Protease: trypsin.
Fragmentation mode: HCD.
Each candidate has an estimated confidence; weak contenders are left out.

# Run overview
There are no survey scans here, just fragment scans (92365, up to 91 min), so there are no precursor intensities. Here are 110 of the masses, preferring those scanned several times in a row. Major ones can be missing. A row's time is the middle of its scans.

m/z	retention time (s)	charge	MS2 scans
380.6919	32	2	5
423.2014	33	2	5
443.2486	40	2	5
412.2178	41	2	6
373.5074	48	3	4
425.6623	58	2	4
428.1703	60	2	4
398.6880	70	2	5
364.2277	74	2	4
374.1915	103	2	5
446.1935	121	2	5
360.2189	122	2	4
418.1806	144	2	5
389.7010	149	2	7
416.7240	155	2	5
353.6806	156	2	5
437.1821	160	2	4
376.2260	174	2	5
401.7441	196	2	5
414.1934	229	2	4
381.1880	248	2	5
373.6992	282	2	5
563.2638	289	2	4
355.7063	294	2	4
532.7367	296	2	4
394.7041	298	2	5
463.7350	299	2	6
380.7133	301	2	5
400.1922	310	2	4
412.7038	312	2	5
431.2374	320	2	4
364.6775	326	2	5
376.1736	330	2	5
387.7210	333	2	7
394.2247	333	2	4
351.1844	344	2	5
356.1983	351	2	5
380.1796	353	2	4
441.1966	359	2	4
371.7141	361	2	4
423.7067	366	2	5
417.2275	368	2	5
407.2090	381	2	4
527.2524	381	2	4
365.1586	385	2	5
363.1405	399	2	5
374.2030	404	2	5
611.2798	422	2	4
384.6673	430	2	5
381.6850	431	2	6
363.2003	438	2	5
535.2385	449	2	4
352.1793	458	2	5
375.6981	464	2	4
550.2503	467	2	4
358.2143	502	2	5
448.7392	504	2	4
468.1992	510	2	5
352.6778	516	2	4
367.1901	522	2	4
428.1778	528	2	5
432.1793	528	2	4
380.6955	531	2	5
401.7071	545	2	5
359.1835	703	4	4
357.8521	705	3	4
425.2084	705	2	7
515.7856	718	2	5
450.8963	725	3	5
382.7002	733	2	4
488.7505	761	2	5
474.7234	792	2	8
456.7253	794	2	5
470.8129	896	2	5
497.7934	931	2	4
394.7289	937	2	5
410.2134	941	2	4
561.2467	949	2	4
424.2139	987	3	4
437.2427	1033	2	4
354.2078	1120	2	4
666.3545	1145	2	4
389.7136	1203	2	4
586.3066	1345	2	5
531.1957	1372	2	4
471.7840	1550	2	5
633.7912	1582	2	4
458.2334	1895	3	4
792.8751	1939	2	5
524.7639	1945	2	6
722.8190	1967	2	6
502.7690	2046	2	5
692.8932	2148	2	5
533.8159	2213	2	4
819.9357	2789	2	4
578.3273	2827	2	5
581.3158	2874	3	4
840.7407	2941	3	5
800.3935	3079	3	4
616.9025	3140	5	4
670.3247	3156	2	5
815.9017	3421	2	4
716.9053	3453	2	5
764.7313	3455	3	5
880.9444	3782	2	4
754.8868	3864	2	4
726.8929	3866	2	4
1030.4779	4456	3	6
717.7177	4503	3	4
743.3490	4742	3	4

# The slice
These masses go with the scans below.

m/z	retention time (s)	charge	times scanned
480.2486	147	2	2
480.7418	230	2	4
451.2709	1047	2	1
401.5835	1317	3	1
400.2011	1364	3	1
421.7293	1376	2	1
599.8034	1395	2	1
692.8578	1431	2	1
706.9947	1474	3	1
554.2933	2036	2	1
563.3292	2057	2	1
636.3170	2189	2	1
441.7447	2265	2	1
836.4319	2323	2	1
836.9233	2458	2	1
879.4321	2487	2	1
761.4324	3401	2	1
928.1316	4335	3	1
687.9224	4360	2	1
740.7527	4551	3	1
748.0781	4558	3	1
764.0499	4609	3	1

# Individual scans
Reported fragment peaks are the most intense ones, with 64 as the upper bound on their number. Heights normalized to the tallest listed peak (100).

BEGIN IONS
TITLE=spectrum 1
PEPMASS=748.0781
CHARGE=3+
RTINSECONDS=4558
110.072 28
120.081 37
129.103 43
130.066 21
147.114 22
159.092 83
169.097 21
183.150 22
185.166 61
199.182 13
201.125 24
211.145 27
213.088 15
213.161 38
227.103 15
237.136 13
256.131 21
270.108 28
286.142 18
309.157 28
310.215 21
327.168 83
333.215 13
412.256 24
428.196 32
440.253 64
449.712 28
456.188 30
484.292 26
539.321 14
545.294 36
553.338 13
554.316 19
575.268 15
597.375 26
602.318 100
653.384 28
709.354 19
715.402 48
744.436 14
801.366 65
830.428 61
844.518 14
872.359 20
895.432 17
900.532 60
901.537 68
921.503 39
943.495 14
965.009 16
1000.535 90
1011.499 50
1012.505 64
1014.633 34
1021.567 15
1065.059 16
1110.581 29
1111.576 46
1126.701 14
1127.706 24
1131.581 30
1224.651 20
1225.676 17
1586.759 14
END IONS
Candidates:
#1 ISLSPVQQSLGPLENAVAGIAR + a sodium ion in place of a proton (+21.982 Da) (site open) (0.40)
#2 LQHISSATALIREM[Oxidation]LNLGMK (0.10)
Another sequence also explains some of the peaks.
Fragment matches (best match):
921.503	y18^2
965.009	y19^2
1021.567	y20^2
1065.059	y21^2
201.125	b2
597.375	b6

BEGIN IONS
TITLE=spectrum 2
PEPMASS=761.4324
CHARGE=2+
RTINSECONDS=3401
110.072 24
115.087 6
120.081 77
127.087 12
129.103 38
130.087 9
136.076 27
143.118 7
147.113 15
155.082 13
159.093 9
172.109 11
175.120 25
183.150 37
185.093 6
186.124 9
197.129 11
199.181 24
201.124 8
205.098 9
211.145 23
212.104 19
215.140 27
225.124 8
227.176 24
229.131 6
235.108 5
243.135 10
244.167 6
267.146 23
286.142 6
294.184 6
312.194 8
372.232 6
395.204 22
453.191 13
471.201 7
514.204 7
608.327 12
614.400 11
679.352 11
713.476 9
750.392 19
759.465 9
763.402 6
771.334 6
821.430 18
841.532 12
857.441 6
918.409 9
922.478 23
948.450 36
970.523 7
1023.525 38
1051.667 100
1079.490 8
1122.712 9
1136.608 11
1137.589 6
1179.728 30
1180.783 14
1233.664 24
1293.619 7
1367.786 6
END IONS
Candidates:
#1 GPGMGAPLQVAAVVVR (0.99)
Fragment matches:
175.120	y1
614.400	y6
713.476	y7
841.532	y8
1051.667	y10
1122.712	y11
1179.728	y12
1367.786	y14
155.082	b2
212.104	b3
471.201	b6
453.191	b6-H2O
127.087	a2

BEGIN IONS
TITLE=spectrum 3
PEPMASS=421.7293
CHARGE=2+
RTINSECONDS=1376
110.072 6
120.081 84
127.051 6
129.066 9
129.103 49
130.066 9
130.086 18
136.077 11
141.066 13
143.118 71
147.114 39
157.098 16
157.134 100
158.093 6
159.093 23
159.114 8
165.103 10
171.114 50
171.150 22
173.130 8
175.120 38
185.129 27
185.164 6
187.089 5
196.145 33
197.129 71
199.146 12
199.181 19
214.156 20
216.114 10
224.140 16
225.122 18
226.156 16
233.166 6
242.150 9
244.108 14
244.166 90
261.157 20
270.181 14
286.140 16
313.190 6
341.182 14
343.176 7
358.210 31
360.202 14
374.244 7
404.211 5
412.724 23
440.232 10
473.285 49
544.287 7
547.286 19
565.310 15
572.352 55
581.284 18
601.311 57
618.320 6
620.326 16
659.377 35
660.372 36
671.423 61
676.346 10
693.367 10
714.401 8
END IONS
Candidates:
#1 QLGWNPK (0.99)
Fragment matches:
147.114	y1
244.166	y2
358.210	y3
544.287	y4
601.311	y5
714.401	y6
242.150	b2
129.103	y1-H2O
130.086	y1-NH3
226.156	y2-H2O
341.182	y3-NH3
224.140	b2-H2O
225.122	b2-NH3
581.284	b5-H2O
214.156	a2
412.724	prec-H2O^2
159.093	immonium W

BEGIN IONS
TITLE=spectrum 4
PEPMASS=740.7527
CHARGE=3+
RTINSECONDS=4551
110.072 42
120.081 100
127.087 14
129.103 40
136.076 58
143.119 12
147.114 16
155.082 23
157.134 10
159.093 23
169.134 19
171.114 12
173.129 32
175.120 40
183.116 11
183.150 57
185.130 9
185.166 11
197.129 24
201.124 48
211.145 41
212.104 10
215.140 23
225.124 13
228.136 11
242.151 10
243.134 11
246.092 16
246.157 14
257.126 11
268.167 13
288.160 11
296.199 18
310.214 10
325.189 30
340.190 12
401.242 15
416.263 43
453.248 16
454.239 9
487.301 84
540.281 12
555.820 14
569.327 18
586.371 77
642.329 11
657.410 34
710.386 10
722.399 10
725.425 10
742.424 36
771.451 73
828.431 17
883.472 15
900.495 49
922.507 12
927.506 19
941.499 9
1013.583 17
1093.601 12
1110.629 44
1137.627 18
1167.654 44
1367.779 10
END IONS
Candidates:
#1 ISLSPVQQSLGPLENAVAGIAR (0.99)
Fragment matches:
175.120	y1
246.157	y2
416.263	y4
487.301	y5
586.371	y6
657.410	y7
771.451	y8
900.495	y9
1013.583	y10
555.820	y11^2
1167.654	y12
1367.779	y14
201.124	b2
401.242	b4
725.425	b7
1110.629	b11
883.472	y9-NH3
183.116	b2-H2O
296.199	b3-H2O
922.507	b9-H2O
1093.601	b11-NH3
173.129	a2
127.087	internal GP-CO
143.119	internal LG-CO
155.082	internal GP
157.134	internal IA-CO
169.134	internal PV-CO
171.114	internal LG
183.150	internal PL-CO
185.130	internal IA
197.129	internal PV
211.145	internal PL
215.140	internal LE-CO
225.124	internal LE-H2O
228.136	internal VQ
242.151	internal AVA
243.134	internal LE
257.126	internal QQ
268.167	internal LGP
288.160	internal SLS
325.189	internal PVQ
340.190	internal PLE
453.248	internal PVQQ
540.281	internal PVQQS

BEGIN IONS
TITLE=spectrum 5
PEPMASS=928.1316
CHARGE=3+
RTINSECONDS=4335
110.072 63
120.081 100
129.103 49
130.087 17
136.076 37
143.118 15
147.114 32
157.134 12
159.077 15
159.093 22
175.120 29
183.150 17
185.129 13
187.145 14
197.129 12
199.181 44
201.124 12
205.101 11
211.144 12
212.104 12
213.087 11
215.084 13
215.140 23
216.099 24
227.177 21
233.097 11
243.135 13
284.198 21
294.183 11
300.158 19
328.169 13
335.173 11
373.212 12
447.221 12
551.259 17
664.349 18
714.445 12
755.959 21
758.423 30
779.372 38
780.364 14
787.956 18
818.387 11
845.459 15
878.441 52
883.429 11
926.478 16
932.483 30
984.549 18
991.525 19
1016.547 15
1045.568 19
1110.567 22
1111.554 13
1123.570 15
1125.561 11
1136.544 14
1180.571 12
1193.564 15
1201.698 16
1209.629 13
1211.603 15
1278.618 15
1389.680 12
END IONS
Candidates:
#1 LLGIDDENAPTRDDLAAALEEINEGK (0.60)
Fragment matches:
147.114	y1
447.221	y4
818.387	y7
1193.564	y22^2
1278.618	y24^2
227.177	b2
284.198	b3
129.103	y1-H2O
130.087	y1-NH3
199.181	a2
Likely interfering peptide: ALDWGPGGGPDLIVDDGGDATLLIHEGVKAEEEYAK (4+, m/z 927.71): b2 185.129, b3 300.158, y10 1123.570, b12 1136.544, y12 1389.680

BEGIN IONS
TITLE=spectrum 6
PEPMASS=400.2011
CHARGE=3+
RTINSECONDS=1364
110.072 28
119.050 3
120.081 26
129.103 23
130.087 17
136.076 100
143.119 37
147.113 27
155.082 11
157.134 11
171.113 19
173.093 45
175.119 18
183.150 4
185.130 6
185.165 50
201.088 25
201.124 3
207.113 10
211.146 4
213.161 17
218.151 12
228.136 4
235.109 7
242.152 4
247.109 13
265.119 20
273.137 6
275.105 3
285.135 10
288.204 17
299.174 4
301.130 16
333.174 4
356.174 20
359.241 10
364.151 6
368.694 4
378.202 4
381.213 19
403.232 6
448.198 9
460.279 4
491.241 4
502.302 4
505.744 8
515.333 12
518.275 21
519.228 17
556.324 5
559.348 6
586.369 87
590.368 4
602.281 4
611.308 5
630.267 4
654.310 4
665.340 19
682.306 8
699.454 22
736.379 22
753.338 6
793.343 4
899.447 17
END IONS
Candidates:
#1 VAEYAFHYAK (0.99)
Fragment matches:
147.113	y1
218.151	y2
381.213	y3
518.275	y4
665.340	y5
333.174	y5^2
736.379	y6
368.694	y6^2
899.447	y7
171.113	b2
129.103	y1-H2O
130.087	y1-NH3
201.124	y2-NH3
505.744	y8-H2O^2
143.119	a2
356.174	internal AFH
364.151	internal AEY
448.198	internal FHY
110.072	immonium H
120.081	immonium F
136.076	immonium Y

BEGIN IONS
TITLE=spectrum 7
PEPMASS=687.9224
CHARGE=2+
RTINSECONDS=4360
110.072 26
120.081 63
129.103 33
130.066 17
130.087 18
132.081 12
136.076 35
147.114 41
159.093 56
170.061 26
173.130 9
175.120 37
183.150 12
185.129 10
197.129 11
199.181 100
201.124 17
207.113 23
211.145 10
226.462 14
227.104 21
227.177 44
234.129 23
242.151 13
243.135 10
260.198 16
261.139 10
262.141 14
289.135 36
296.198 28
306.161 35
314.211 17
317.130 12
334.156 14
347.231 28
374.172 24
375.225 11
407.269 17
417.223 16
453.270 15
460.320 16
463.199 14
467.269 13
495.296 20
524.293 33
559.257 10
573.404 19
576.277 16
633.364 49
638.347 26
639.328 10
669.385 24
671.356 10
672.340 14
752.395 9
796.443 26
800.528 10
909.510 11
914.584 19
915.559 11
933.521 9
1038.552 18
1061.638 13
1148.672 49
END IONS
Candidates:
#1 ILSFNNLLISLK (0.99)
Fragment matches:
147.114	y1
260.198	y2
347.231	y3
460.320	y4
573.404	y5
800.528	y7
1061.638	y9
1148.672	y10
227.177	b2
314.211	b3
129.103	y1-H2O
130.087	y1-NH3
296.198	b3-H2O
671.356	b6-H2O
672.340	b6-NH3
199.181	a2
463.199	internal SFNN
120.081	immonium F

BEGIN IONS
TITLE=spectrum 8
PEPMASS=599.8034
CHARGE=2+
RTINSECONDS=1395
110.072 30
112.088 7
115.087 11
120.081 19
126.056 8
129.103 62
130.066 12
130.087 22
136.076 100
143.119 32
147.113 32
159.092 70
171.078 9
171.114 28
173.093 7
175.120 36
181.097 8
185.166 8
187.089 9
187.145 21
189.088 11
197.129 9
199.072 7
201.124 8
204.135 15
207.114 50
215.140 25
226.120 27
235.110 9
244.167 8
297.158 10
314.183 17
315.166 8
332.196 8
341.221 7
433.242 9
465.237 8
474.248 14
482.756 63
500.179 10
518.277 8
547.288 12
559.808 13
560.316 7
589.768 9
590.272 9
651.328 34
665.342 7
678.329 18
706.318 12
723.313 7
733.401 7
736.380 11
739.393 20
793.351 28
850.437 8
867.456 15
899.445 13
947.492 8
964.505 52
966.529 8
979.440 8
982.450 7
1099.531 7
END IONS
Same neutral mass as scan 6, at another charge. The peaks in common include scan 6's b2, y1, y4, y5, y6 and y7.
Candidates:
#1 VAEYAFHYAK (0.90)
Fragment matches:
147.113	y1
518.277	y4
665.342	y5
736.380	y6
899.445	y7
1099.531	y9
171.114	b2
129.103	y1-H2O
130.087	y1-NH3
201.124	y2-NH3
143.119	a2
110.072	immonium H
120.081	immonium F
136.076	immonium Y

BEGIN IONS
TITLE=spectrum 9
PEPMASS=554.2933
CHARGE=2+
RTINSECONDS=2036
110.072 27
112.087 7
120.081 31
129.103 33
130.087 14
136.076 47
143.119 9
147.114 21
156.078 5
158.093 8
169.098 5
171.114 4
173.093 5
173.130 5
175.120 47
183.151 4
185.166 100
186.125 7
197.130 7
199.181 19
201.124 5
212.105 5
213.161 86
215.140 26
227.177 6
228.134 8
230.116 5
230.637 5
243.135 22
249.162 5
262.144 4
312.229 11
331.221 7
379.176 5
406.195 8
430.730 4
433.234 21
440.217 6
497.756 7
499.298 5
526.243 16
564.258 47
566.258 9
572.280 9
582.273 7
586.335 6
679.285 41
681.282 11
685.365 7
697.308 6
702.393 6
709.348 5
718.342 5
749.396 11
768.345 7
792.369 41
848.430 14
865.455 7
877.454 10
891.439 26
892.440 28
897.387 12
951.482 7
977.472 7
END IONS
Candidates:
#1 LEYLEERR (0.98)
Fragment matches:
175.120	y1
331.221	y2
702.393	y5
865.455	y6
433.234	y6^2
497.756	y7^2
243.135	b2
406.195	b3
158.093	y1-NH3
572.280	y4-NH3
685.365	y5-NH3
848.430	y6-NH3
977.472	y7-NH3
215.140	a2
112.087	immonium R-NH3
136.076	immonium Y

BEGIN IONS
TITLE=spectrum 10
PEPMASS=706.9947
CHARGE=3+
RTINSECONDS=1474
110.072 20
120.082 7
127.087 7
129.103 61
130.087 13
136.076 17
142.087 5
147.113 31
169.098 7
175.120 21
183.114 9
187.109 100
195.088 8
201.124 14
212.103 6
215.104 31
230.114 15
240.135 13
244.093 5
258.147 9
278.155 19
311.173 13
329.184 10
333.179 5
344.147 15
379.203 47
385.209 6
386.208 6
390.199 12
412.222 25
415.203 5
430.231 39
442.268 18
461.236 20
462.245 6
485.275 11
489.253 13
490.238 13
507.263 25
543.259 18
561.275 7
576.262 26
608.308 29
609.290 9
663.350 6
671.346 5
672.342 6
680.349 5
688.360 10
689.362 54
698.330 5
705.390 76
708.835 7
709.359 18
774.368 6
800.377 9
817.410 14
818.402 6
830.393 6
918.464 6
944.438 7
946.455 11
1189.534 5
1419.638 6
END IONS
Candidates:
#1 DVEVEKTENEEQIDAGGEK (0.99)
Fragment matches:
147.113	y1
333.179	y3
390.199	y4
461.236	y5
576.262	y6
817.410	y8
946.455	y9
1189.534	y11
1419.638	y13
774.368	y14^2
215.104	b2
344.147	b3
129.103	y1-H2O
130.087	y1-NH3
258.147	y2-H2O
671.346	y7-H2O
800.377	y8-NH3
944.438	y17-NH3^2
187.109	a2
244.093	internal DAG

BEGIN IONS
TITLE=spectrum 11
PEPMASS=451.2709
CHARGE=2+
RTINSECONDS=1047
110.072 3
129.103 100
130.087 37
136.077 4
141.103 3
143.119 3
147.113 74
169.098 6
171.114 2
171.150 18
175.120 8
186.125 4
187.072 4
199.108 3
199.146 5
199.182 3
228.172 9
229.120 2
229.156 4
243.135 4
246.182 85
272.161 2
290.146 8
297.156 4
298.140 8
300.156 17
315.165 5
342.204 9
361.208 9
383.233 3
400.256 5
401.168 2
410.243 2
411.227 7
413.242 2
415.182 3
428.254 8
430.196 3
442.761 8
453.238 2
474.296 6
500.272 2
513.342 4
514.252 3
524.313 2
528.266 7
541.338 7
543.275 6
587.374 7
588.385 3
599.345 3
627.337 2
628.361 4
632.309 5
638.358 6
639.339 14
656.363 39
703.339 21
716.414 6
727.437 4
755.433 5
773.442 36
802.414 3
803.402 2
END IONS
Candidates:
#1 KGELLDVK (0.99)
Fragment matches:
147.113	y1
246.182	y2
361.208	y3
474.296	y4
587.374	y5
716.414	y6
773.442	y7
186.125	b2
315.165	b3
428.254	b4
541.338	b5
656.363	b6
755.433	b7
129.103	y1-H2O
130.087	y1-NH3
228.172	y2-H2O
229.156	y2-NH3
169.098	b2-NH3
297.156	b3-H2O
298.140	b3-NH3
410.243	b4-H2O
411.227	b4-NH3
524.313	b5-NH3
638.358	b6-H2O
639.339	b6-NH3
400.256	a4
513.342	a5
727.437	a7
442.761	prec-NH3^2
187.072	internal GE
229.120	internal LD
243.135	internal EL
300.156	internal GEL
342.204	internal LLD
413.242	internal GELL

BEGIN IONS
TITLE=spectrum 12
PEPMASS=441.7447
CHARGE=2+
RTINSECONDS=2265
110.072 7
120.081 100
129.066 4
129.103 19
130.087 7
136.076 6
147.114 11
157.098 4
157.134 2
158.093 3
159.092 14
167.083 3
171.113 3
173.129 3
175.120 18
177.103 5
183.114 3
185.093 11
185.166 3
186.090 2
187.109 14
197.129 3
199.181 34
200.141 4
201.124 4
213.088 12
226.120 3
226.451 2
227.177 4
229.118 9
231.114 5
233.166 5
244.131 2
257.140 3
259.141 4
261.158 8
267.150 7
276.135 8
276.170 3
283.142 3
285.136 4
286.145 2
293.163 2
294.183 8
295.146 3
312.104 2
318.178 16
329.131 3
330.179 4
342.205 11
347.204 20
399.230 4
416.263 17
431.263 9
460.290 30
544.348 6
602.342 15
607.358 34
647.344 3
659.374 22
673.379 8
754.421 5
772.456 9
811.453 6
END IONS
Candidates:
#1 AGFFIATR (0.99)
Fragment matches:
175.120	y1
276.170	y2
347.204	y3
460.290	y4
607.358	y5
754.421	y6
811.453	y7
129.066	b2
276.135	b3
158.093	y1-NH3
259.141	y2-NH3
330.179	y3-NH3
120.081	immonium F

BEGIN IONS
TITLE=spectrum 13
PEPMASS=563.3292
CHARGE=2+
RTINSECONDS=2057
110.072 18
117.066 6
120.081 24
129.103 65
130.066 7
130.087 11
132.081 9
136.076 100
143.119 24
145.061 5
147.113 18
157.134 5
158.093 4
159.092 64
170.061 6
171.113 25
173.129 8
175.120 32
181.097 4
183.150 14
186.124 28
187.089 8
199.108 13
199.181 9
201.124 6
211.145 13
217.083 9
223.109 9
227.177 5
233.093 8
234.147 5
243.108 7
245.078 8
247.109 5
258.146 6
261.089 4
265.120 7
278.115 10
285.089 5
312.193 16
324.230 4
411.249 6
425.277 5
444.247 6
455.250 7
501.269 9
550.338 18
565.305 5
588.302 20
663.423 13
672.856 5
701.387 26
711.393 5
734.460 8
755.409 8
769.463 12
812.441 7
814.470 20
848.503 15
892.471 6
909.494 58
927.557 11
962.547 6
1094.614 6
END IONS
Candidates:
#1 TPLIISGPAEK (0.99)
Fragment matches:
147.113	y1
444.247	y4
501.269	y5
588.302	y6
701.387	y7
814.470	y8
927.557	y9
199.108	b2
312.193	b3
425.277	b4
129.103	y1-H2O
130.087	y1-NH3
258.146	y2-H2O
181.097	b2-H2O
171.113	a2
324.230	internal PLI

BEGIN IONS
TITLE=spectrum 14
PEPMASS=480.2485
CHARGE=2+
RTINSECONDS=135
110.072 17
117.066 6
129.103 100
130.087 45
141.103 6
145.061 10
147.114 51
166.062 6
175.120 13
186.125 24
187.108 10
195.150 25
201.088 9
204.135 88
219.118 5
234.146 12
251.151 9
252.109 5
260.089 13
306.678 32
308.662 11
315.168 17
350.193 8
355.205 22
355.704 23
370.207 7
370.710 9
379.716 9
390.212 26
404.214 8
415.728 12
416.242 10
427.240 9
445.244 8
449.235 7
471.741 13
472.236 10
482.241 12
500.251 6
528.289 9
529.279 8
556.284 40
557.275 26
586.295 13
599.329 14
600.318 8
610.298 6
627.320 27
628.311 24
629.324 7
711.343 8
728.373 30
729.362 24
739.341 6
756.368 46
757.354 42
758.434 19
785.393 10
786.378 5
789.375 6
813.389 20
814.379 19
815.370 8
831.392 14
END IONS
Candidates:
#1 RAQAEAEGK (0.99)
Fragment matches:
147.114	y1
204.135	y2
404.214	y4
427.240	b4
556.284	b5
627.320	b6
756.368	b7
813.389	b8
129.103	y1-H2O
130.087	y1-NH3
186.125	y2-H2O
187.108	y2-NH3
315.168	y3-H2O
785.393	y8-H2O
786.378	y8-NH3
610.298	b6-NH3
739.341	b7-NH3
528.289	a5
599.329	a6
728.373	a7
471.741	prec-NH3^2

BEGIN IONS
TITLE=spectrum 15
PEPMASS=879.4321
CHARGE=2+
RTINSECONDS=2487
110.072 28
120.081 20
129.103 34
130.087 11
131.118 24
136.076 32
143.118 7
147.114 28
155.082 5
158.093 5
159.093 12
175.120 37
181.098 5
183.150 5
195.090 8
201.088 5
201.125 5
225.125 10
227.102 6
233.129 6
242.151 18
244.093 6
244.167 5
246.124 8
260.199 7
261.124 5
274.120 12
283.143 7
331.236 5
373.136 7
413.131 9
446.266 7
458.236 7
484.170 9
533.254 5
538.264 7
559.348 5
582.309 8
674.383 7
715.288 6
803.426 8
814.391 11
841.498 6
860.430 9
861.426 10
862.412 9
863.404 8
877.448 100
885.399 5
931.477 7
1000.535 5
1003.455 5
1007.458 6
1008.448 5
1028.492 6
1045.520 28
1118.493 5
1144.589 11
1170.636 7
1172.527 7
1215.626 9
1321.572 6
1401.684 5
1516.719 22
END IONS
Candidates:
#1 IQN[Deamidated]GEAVNQEDIDALK (0.99)
Fragment matches:
147.114	y1
260.199	y2
331.236	y3
446.266	y4
559.348	y5
931.477	y8
1045.520	y9
1144.589	y10
1215.626	y11
1401.684	y13
1516.719	y14
242.151	b2
129.103	y1-H2O
130.087	y1-NH3
1028.492	y9-NH3
225.125	b2-NH3
373.136	internal QED

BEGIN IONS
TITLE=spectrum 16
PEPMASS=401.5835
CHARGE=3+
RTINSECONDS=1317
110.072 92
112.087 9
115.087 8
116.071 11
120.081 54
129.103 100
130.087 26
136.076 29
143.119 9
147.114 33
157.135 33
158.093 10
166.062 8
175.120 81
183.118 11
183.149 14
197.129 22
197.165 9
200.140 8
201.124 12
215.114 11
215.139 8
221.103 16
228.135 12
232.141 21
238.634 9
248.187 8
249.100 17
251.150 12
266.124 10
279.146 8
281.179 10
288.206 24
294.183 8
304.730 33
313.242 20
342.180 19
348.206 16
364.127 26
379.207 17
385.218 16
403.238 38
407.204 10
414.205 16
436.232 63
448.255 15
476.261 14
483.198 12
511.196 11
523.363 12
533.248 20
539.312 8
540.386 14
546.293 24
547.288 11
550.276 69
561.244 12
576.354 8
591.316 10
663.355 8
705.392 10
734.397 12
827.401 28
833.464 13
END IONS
Candidates:
#1 KIKIGINGFGR (0.99)
Fragment matches:
175.120	y1
232.141	y2
379.207	y3
436.232	y4
550.276	y5
663.355	y6
833.464	y8
540.386	b5
158.093	y1-NH3
215.114	y2-NH3
533.248	y5-NH3
523.363	b5-NH3
342.180	internal GING
112.087	immonium R-NH3
120.081	immonium F

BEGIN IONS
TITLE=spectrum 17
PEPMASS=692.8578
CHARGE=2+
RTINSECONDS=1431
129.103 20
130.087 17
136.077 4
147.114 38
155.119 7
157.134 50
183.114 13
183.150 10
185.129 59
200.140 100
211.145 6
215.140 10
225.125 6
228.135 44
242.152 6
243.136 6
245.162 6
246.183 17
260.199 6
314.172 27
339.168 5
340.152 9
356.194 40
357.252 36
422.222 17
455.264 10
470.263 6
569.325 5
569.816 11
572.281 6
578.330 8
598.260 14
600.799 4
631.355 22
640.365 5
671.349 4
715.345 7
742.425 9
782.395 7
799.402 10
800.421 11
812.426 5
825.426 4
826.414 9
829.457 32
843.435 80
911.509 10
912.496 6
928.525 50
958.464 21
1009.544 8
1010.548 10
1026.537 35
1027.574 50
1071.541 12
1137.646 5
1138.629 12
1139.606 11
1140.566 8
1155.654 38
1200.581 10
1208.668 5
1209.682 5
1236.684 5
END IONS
Candidates:
#1 ALEIDPDNRDVK (0.99)
Fragment matches:
147.114	y1
246.183	y2
631.355	y5
843.435	y7
422.222	y7^2
958.464	y8
1071.541	y9
1200.581	y10
600.799	y10^2
185.129	b2
314.172	b3
129.103	y1-H2O
130.087	y1-NH3
825.426	y7-H2O
826.414	y7-NH3
157.134	a2
598.260	internal PDNRD
Likely interfering peptide: NIQVVSNRDPLK (2+, m/z 691.89): b2 228.135, y2 260.199, b3 356.194, y3 357.252, b4 455.264, y6 742.425, y7 829.457, b8 911.509, y8 928.525, b9 1026.537, y10 1155.654, b11 1236.684

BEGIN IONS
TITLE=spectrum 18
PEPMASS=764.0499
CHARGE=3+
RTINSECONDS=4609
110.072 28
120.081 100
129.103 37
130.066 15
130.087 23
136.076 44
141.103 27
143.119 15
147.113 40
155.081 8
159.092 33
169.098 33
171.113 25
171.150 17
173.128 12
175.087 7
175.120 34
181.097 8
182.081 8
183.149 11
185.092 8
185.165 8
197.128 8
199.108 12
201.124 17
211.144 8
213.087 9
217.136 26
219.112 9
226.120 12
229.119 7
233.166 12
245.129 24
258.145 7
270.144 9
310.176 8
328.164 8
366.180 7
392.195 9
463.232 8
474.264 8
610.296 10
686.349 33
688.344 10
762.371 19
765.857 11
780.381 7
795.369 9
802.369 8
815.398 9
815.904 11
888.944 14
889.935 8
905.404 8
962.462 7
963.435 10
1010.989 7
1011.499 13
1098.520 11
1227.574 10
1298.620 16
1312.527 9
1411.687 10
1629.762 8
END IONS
Candidates:
#1 APTPFFAFLAEFRPQYMEK (0.99)
Fragment matches:
147.113	y1
795.369	y6
1098.520	y8
1227.574	y9
1298.620	y10
1411.687	y11
815.398	y13^2
888.944	y14^2
962.462	y15^2
1010.989	y16^2
169.098	b2
270.144	b3
129.103	y1-H2O
130.087	y1-NH3
258.145	y2-H2O
130.066	y2-NH3^2
141.103	a2
366.180	internal FFA
392.195	internal PFF
463.232	internal PFFA
610.296	internal PFFAF
120.081	immonium F
136.076	immonium Y
815.904	y13^2 13C
1011.499	y16^2 13C

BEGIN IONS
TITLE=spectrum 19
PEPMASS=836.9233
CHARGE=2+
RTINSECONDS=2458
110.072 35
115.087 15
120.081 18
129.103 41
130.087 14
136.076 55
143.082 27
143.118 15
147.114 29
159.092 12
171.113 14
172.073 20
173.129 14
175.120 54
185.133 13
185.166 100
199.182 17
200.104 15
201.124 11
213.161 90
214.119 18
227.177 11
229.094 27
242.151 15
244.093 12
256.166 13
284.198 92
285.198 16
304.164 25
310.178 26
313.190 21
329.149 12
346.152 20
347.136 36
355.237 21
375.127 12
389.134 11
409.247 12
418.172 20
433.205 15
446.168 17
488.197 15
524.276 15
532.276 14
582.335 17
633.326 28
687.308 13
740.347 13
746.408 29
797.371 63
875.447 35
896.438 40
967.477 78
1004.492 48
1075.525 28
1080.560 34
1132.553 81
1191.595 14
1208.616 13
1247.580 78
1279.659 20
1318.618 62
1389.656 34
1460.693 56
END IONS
Candidates:
#1 GSAYAQIAIGTDDVYK selected as M+1 (0.35)
Fragment matches:
147.114	y1
310.178	y2
409.247	y3
524.276	y4
740.347	y6
797.371	y7
129.103	y1-H2O
130.087	y1-NH3
136.076	immonium Y

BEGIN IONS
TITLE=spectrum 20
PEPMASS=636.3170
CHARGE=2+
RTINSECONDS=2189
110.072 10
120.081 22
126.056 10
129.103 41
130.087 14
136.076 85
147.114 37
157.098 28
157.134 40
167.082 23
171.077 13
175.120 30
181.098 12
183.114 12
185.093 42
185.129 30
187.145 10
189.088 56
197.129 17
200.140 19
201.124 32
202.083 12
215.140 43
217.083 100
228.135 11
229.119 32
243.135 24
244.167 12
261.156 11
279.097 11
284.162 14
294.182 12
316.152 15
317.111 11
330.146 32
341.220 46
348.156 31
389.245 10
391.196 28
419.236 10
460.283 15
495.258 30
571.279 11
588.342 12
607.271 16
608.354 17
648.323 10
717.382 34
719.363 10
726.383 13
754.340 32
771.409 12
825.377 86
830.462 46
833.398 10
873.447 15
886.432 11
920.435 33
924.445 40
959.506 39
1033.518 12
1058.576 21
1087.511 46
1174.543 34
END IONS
Candidates:
#1 LASNDYISNFK (0.99)
Fragment matches:
147.114	y1
294.182	y2
495.258	y4
771.409	y6
886.432	y7
1087.511	y9
185.129	b2
129.103	y1-H2O
130.087	y1-NH3
391.196	y3-NH3
157.134	a2
244.167	a3
317.111	internal SND
120.081	immonium F
136.076	immonium Y

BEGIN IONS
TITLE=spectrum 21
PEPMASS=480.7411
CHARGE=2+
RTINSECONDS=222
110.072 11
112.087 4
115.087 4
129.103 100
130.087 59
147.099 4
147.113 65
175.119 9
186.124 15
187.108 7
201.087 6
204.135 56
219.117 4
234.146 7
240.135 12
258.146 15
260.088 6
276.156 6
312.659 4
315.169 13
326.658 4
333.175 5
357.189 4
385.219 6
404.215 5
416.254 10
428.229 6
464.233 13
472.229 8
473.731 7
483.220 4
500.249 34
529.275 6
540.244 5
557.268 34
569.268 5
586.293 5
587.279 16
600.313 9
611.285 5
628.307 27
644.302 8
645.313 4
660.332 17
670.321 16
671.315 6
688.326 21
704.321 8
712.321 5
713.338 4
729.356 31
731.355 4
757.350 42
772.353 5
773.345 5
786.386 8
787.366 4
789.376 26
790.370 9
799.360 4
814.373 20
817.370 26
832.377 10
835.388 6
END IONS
Compared with scan 14, the neutral mass is about 0.99 Da heavier. The peaks in common include that scan's y1, y2 and y4. Moved by the same mass: that scan's b4 to 428.229, b5 to 557.268, b6 to 628.307, b7 to 757.350, b8 to 814.373.
Candidates:
#1 RAQ[Deamidated]AEAEGK (0.98)
Fragment matches:
147.113	y1
204.135	y2
333.175	y3
404.215	y4
357.189	b3
428.229	b4
557.268	b5
628.307	b6
757.350	b7
814.373	b8
129.103	y1-H2O
130.087	y1-NH3
186.124	y2-H2O
187.108	y2-NH3
315.169	y3-H2O
540.244	b5-NH3
611.285	b6-NH3
529.275	a5
600.313	a6
729.356	a7
472.229	prec-NH3^2
201.087	internal AQ[Deamidated]
112.087	immonium R-NH3

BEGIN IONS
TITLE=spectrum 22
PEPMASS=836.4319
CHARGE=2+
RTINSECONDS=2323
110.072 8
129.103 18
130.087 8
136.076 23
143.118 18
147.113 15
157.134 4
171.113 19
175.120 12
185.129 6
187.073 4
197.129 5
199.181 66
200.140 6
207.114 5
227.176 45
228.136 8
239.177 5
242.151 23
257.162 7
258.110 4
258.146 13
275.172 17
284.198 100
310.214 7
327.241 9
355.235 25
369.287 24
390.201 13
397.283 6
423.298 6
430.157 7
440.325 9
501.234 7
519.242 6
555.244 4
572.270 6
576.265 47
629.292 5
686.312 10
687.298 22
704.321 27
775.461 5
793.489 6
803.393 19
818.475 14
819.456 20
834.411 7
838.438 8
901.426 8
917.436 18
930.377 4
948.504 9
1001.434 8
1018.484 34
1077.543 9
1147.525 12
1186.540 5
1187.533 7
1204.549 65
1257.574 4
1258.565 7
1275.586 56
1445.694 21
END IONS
Candidates:
#1 LLGLAGETNVQGEDQK (0.99)
Fragment matches:
147.113	y1
275.172	y2
390.201	y3
519.242	y4
576.265	y5
704.321	y6
803.393	y7
917.436	y8
1018.484	y9
1147.525	y10
1204.549	y11
1275.586	y12
1445.694	y14
227.176	b2
284.198	b3
397.283	b4
129.103	y1-H2O
130.087	y1-NH3
257.162	y2-H2O
258.146	y2-NH3
501.234	y4-H2O
686.312	y6-H2O
687.298	y6-NH3
1186.540	y11-H2O
1257.574	y12-H2O
1258.565	y12-NH3
629.292	y12-H2O^2
199.181	a2
369.287	a4
143.118	internal LG-CO
157.134	internal LA-CO
171.113	internal LG
185.129	internal LA
187.073	internal GE
200.140	internal VQ-CO
228.136	internal VQ
242.151	internal GLA
258.110	internal AGE
355.235	internal LGLA
430.157	internal QGED
1187.533	y11-H2O 13C

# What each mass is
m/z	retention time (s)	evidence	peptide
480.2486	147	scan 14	RAQAEAEGK
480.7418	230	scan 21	RAQ[Deamidated]AEAEGK
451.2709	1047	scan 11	KGELLDVK
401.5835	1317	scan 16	KIKIGINGFGR
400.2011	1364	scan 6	VAEYAFHYAK
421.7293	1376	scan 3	QLGWNPK
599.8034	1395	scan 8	VAEYAFHYAK
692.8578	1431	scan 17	ALEIDPDNRDVK
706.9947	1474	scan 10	DVEVEKTENEEQIDAGGEK
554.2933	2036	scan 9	LEYLEERR
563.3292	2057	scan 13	TPLIISGPAEK
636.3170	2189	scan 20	LASNDYISNFK
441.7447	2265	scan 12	AGFFIATR
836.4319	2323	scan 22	LLGLAGETNVQGEDQK
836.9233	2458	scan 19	GSAYAQIAIGTDDVYK selected as M+1 (only a guess)
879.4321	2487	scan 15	IQN[Deamidated]GEAVNQEDIDALK
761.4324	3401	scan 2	GPGMGAPLQVAAVVVR
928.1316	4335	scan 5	LLGIDDENAPTRDDLAAALEEINEGK (uncertain)
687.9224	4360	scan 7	ILSFNNLLISLK
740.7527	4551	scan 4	ISLSPVQQSLGPLENAVAGIAR
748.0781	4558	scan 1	ISLSPVQQSLGPLENAVAGIAR + a sodium ion in place of a proton (+21.982 Da) (site open) (only a guess)
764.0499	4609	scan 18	APTPFFAFLAEFRPQYMEK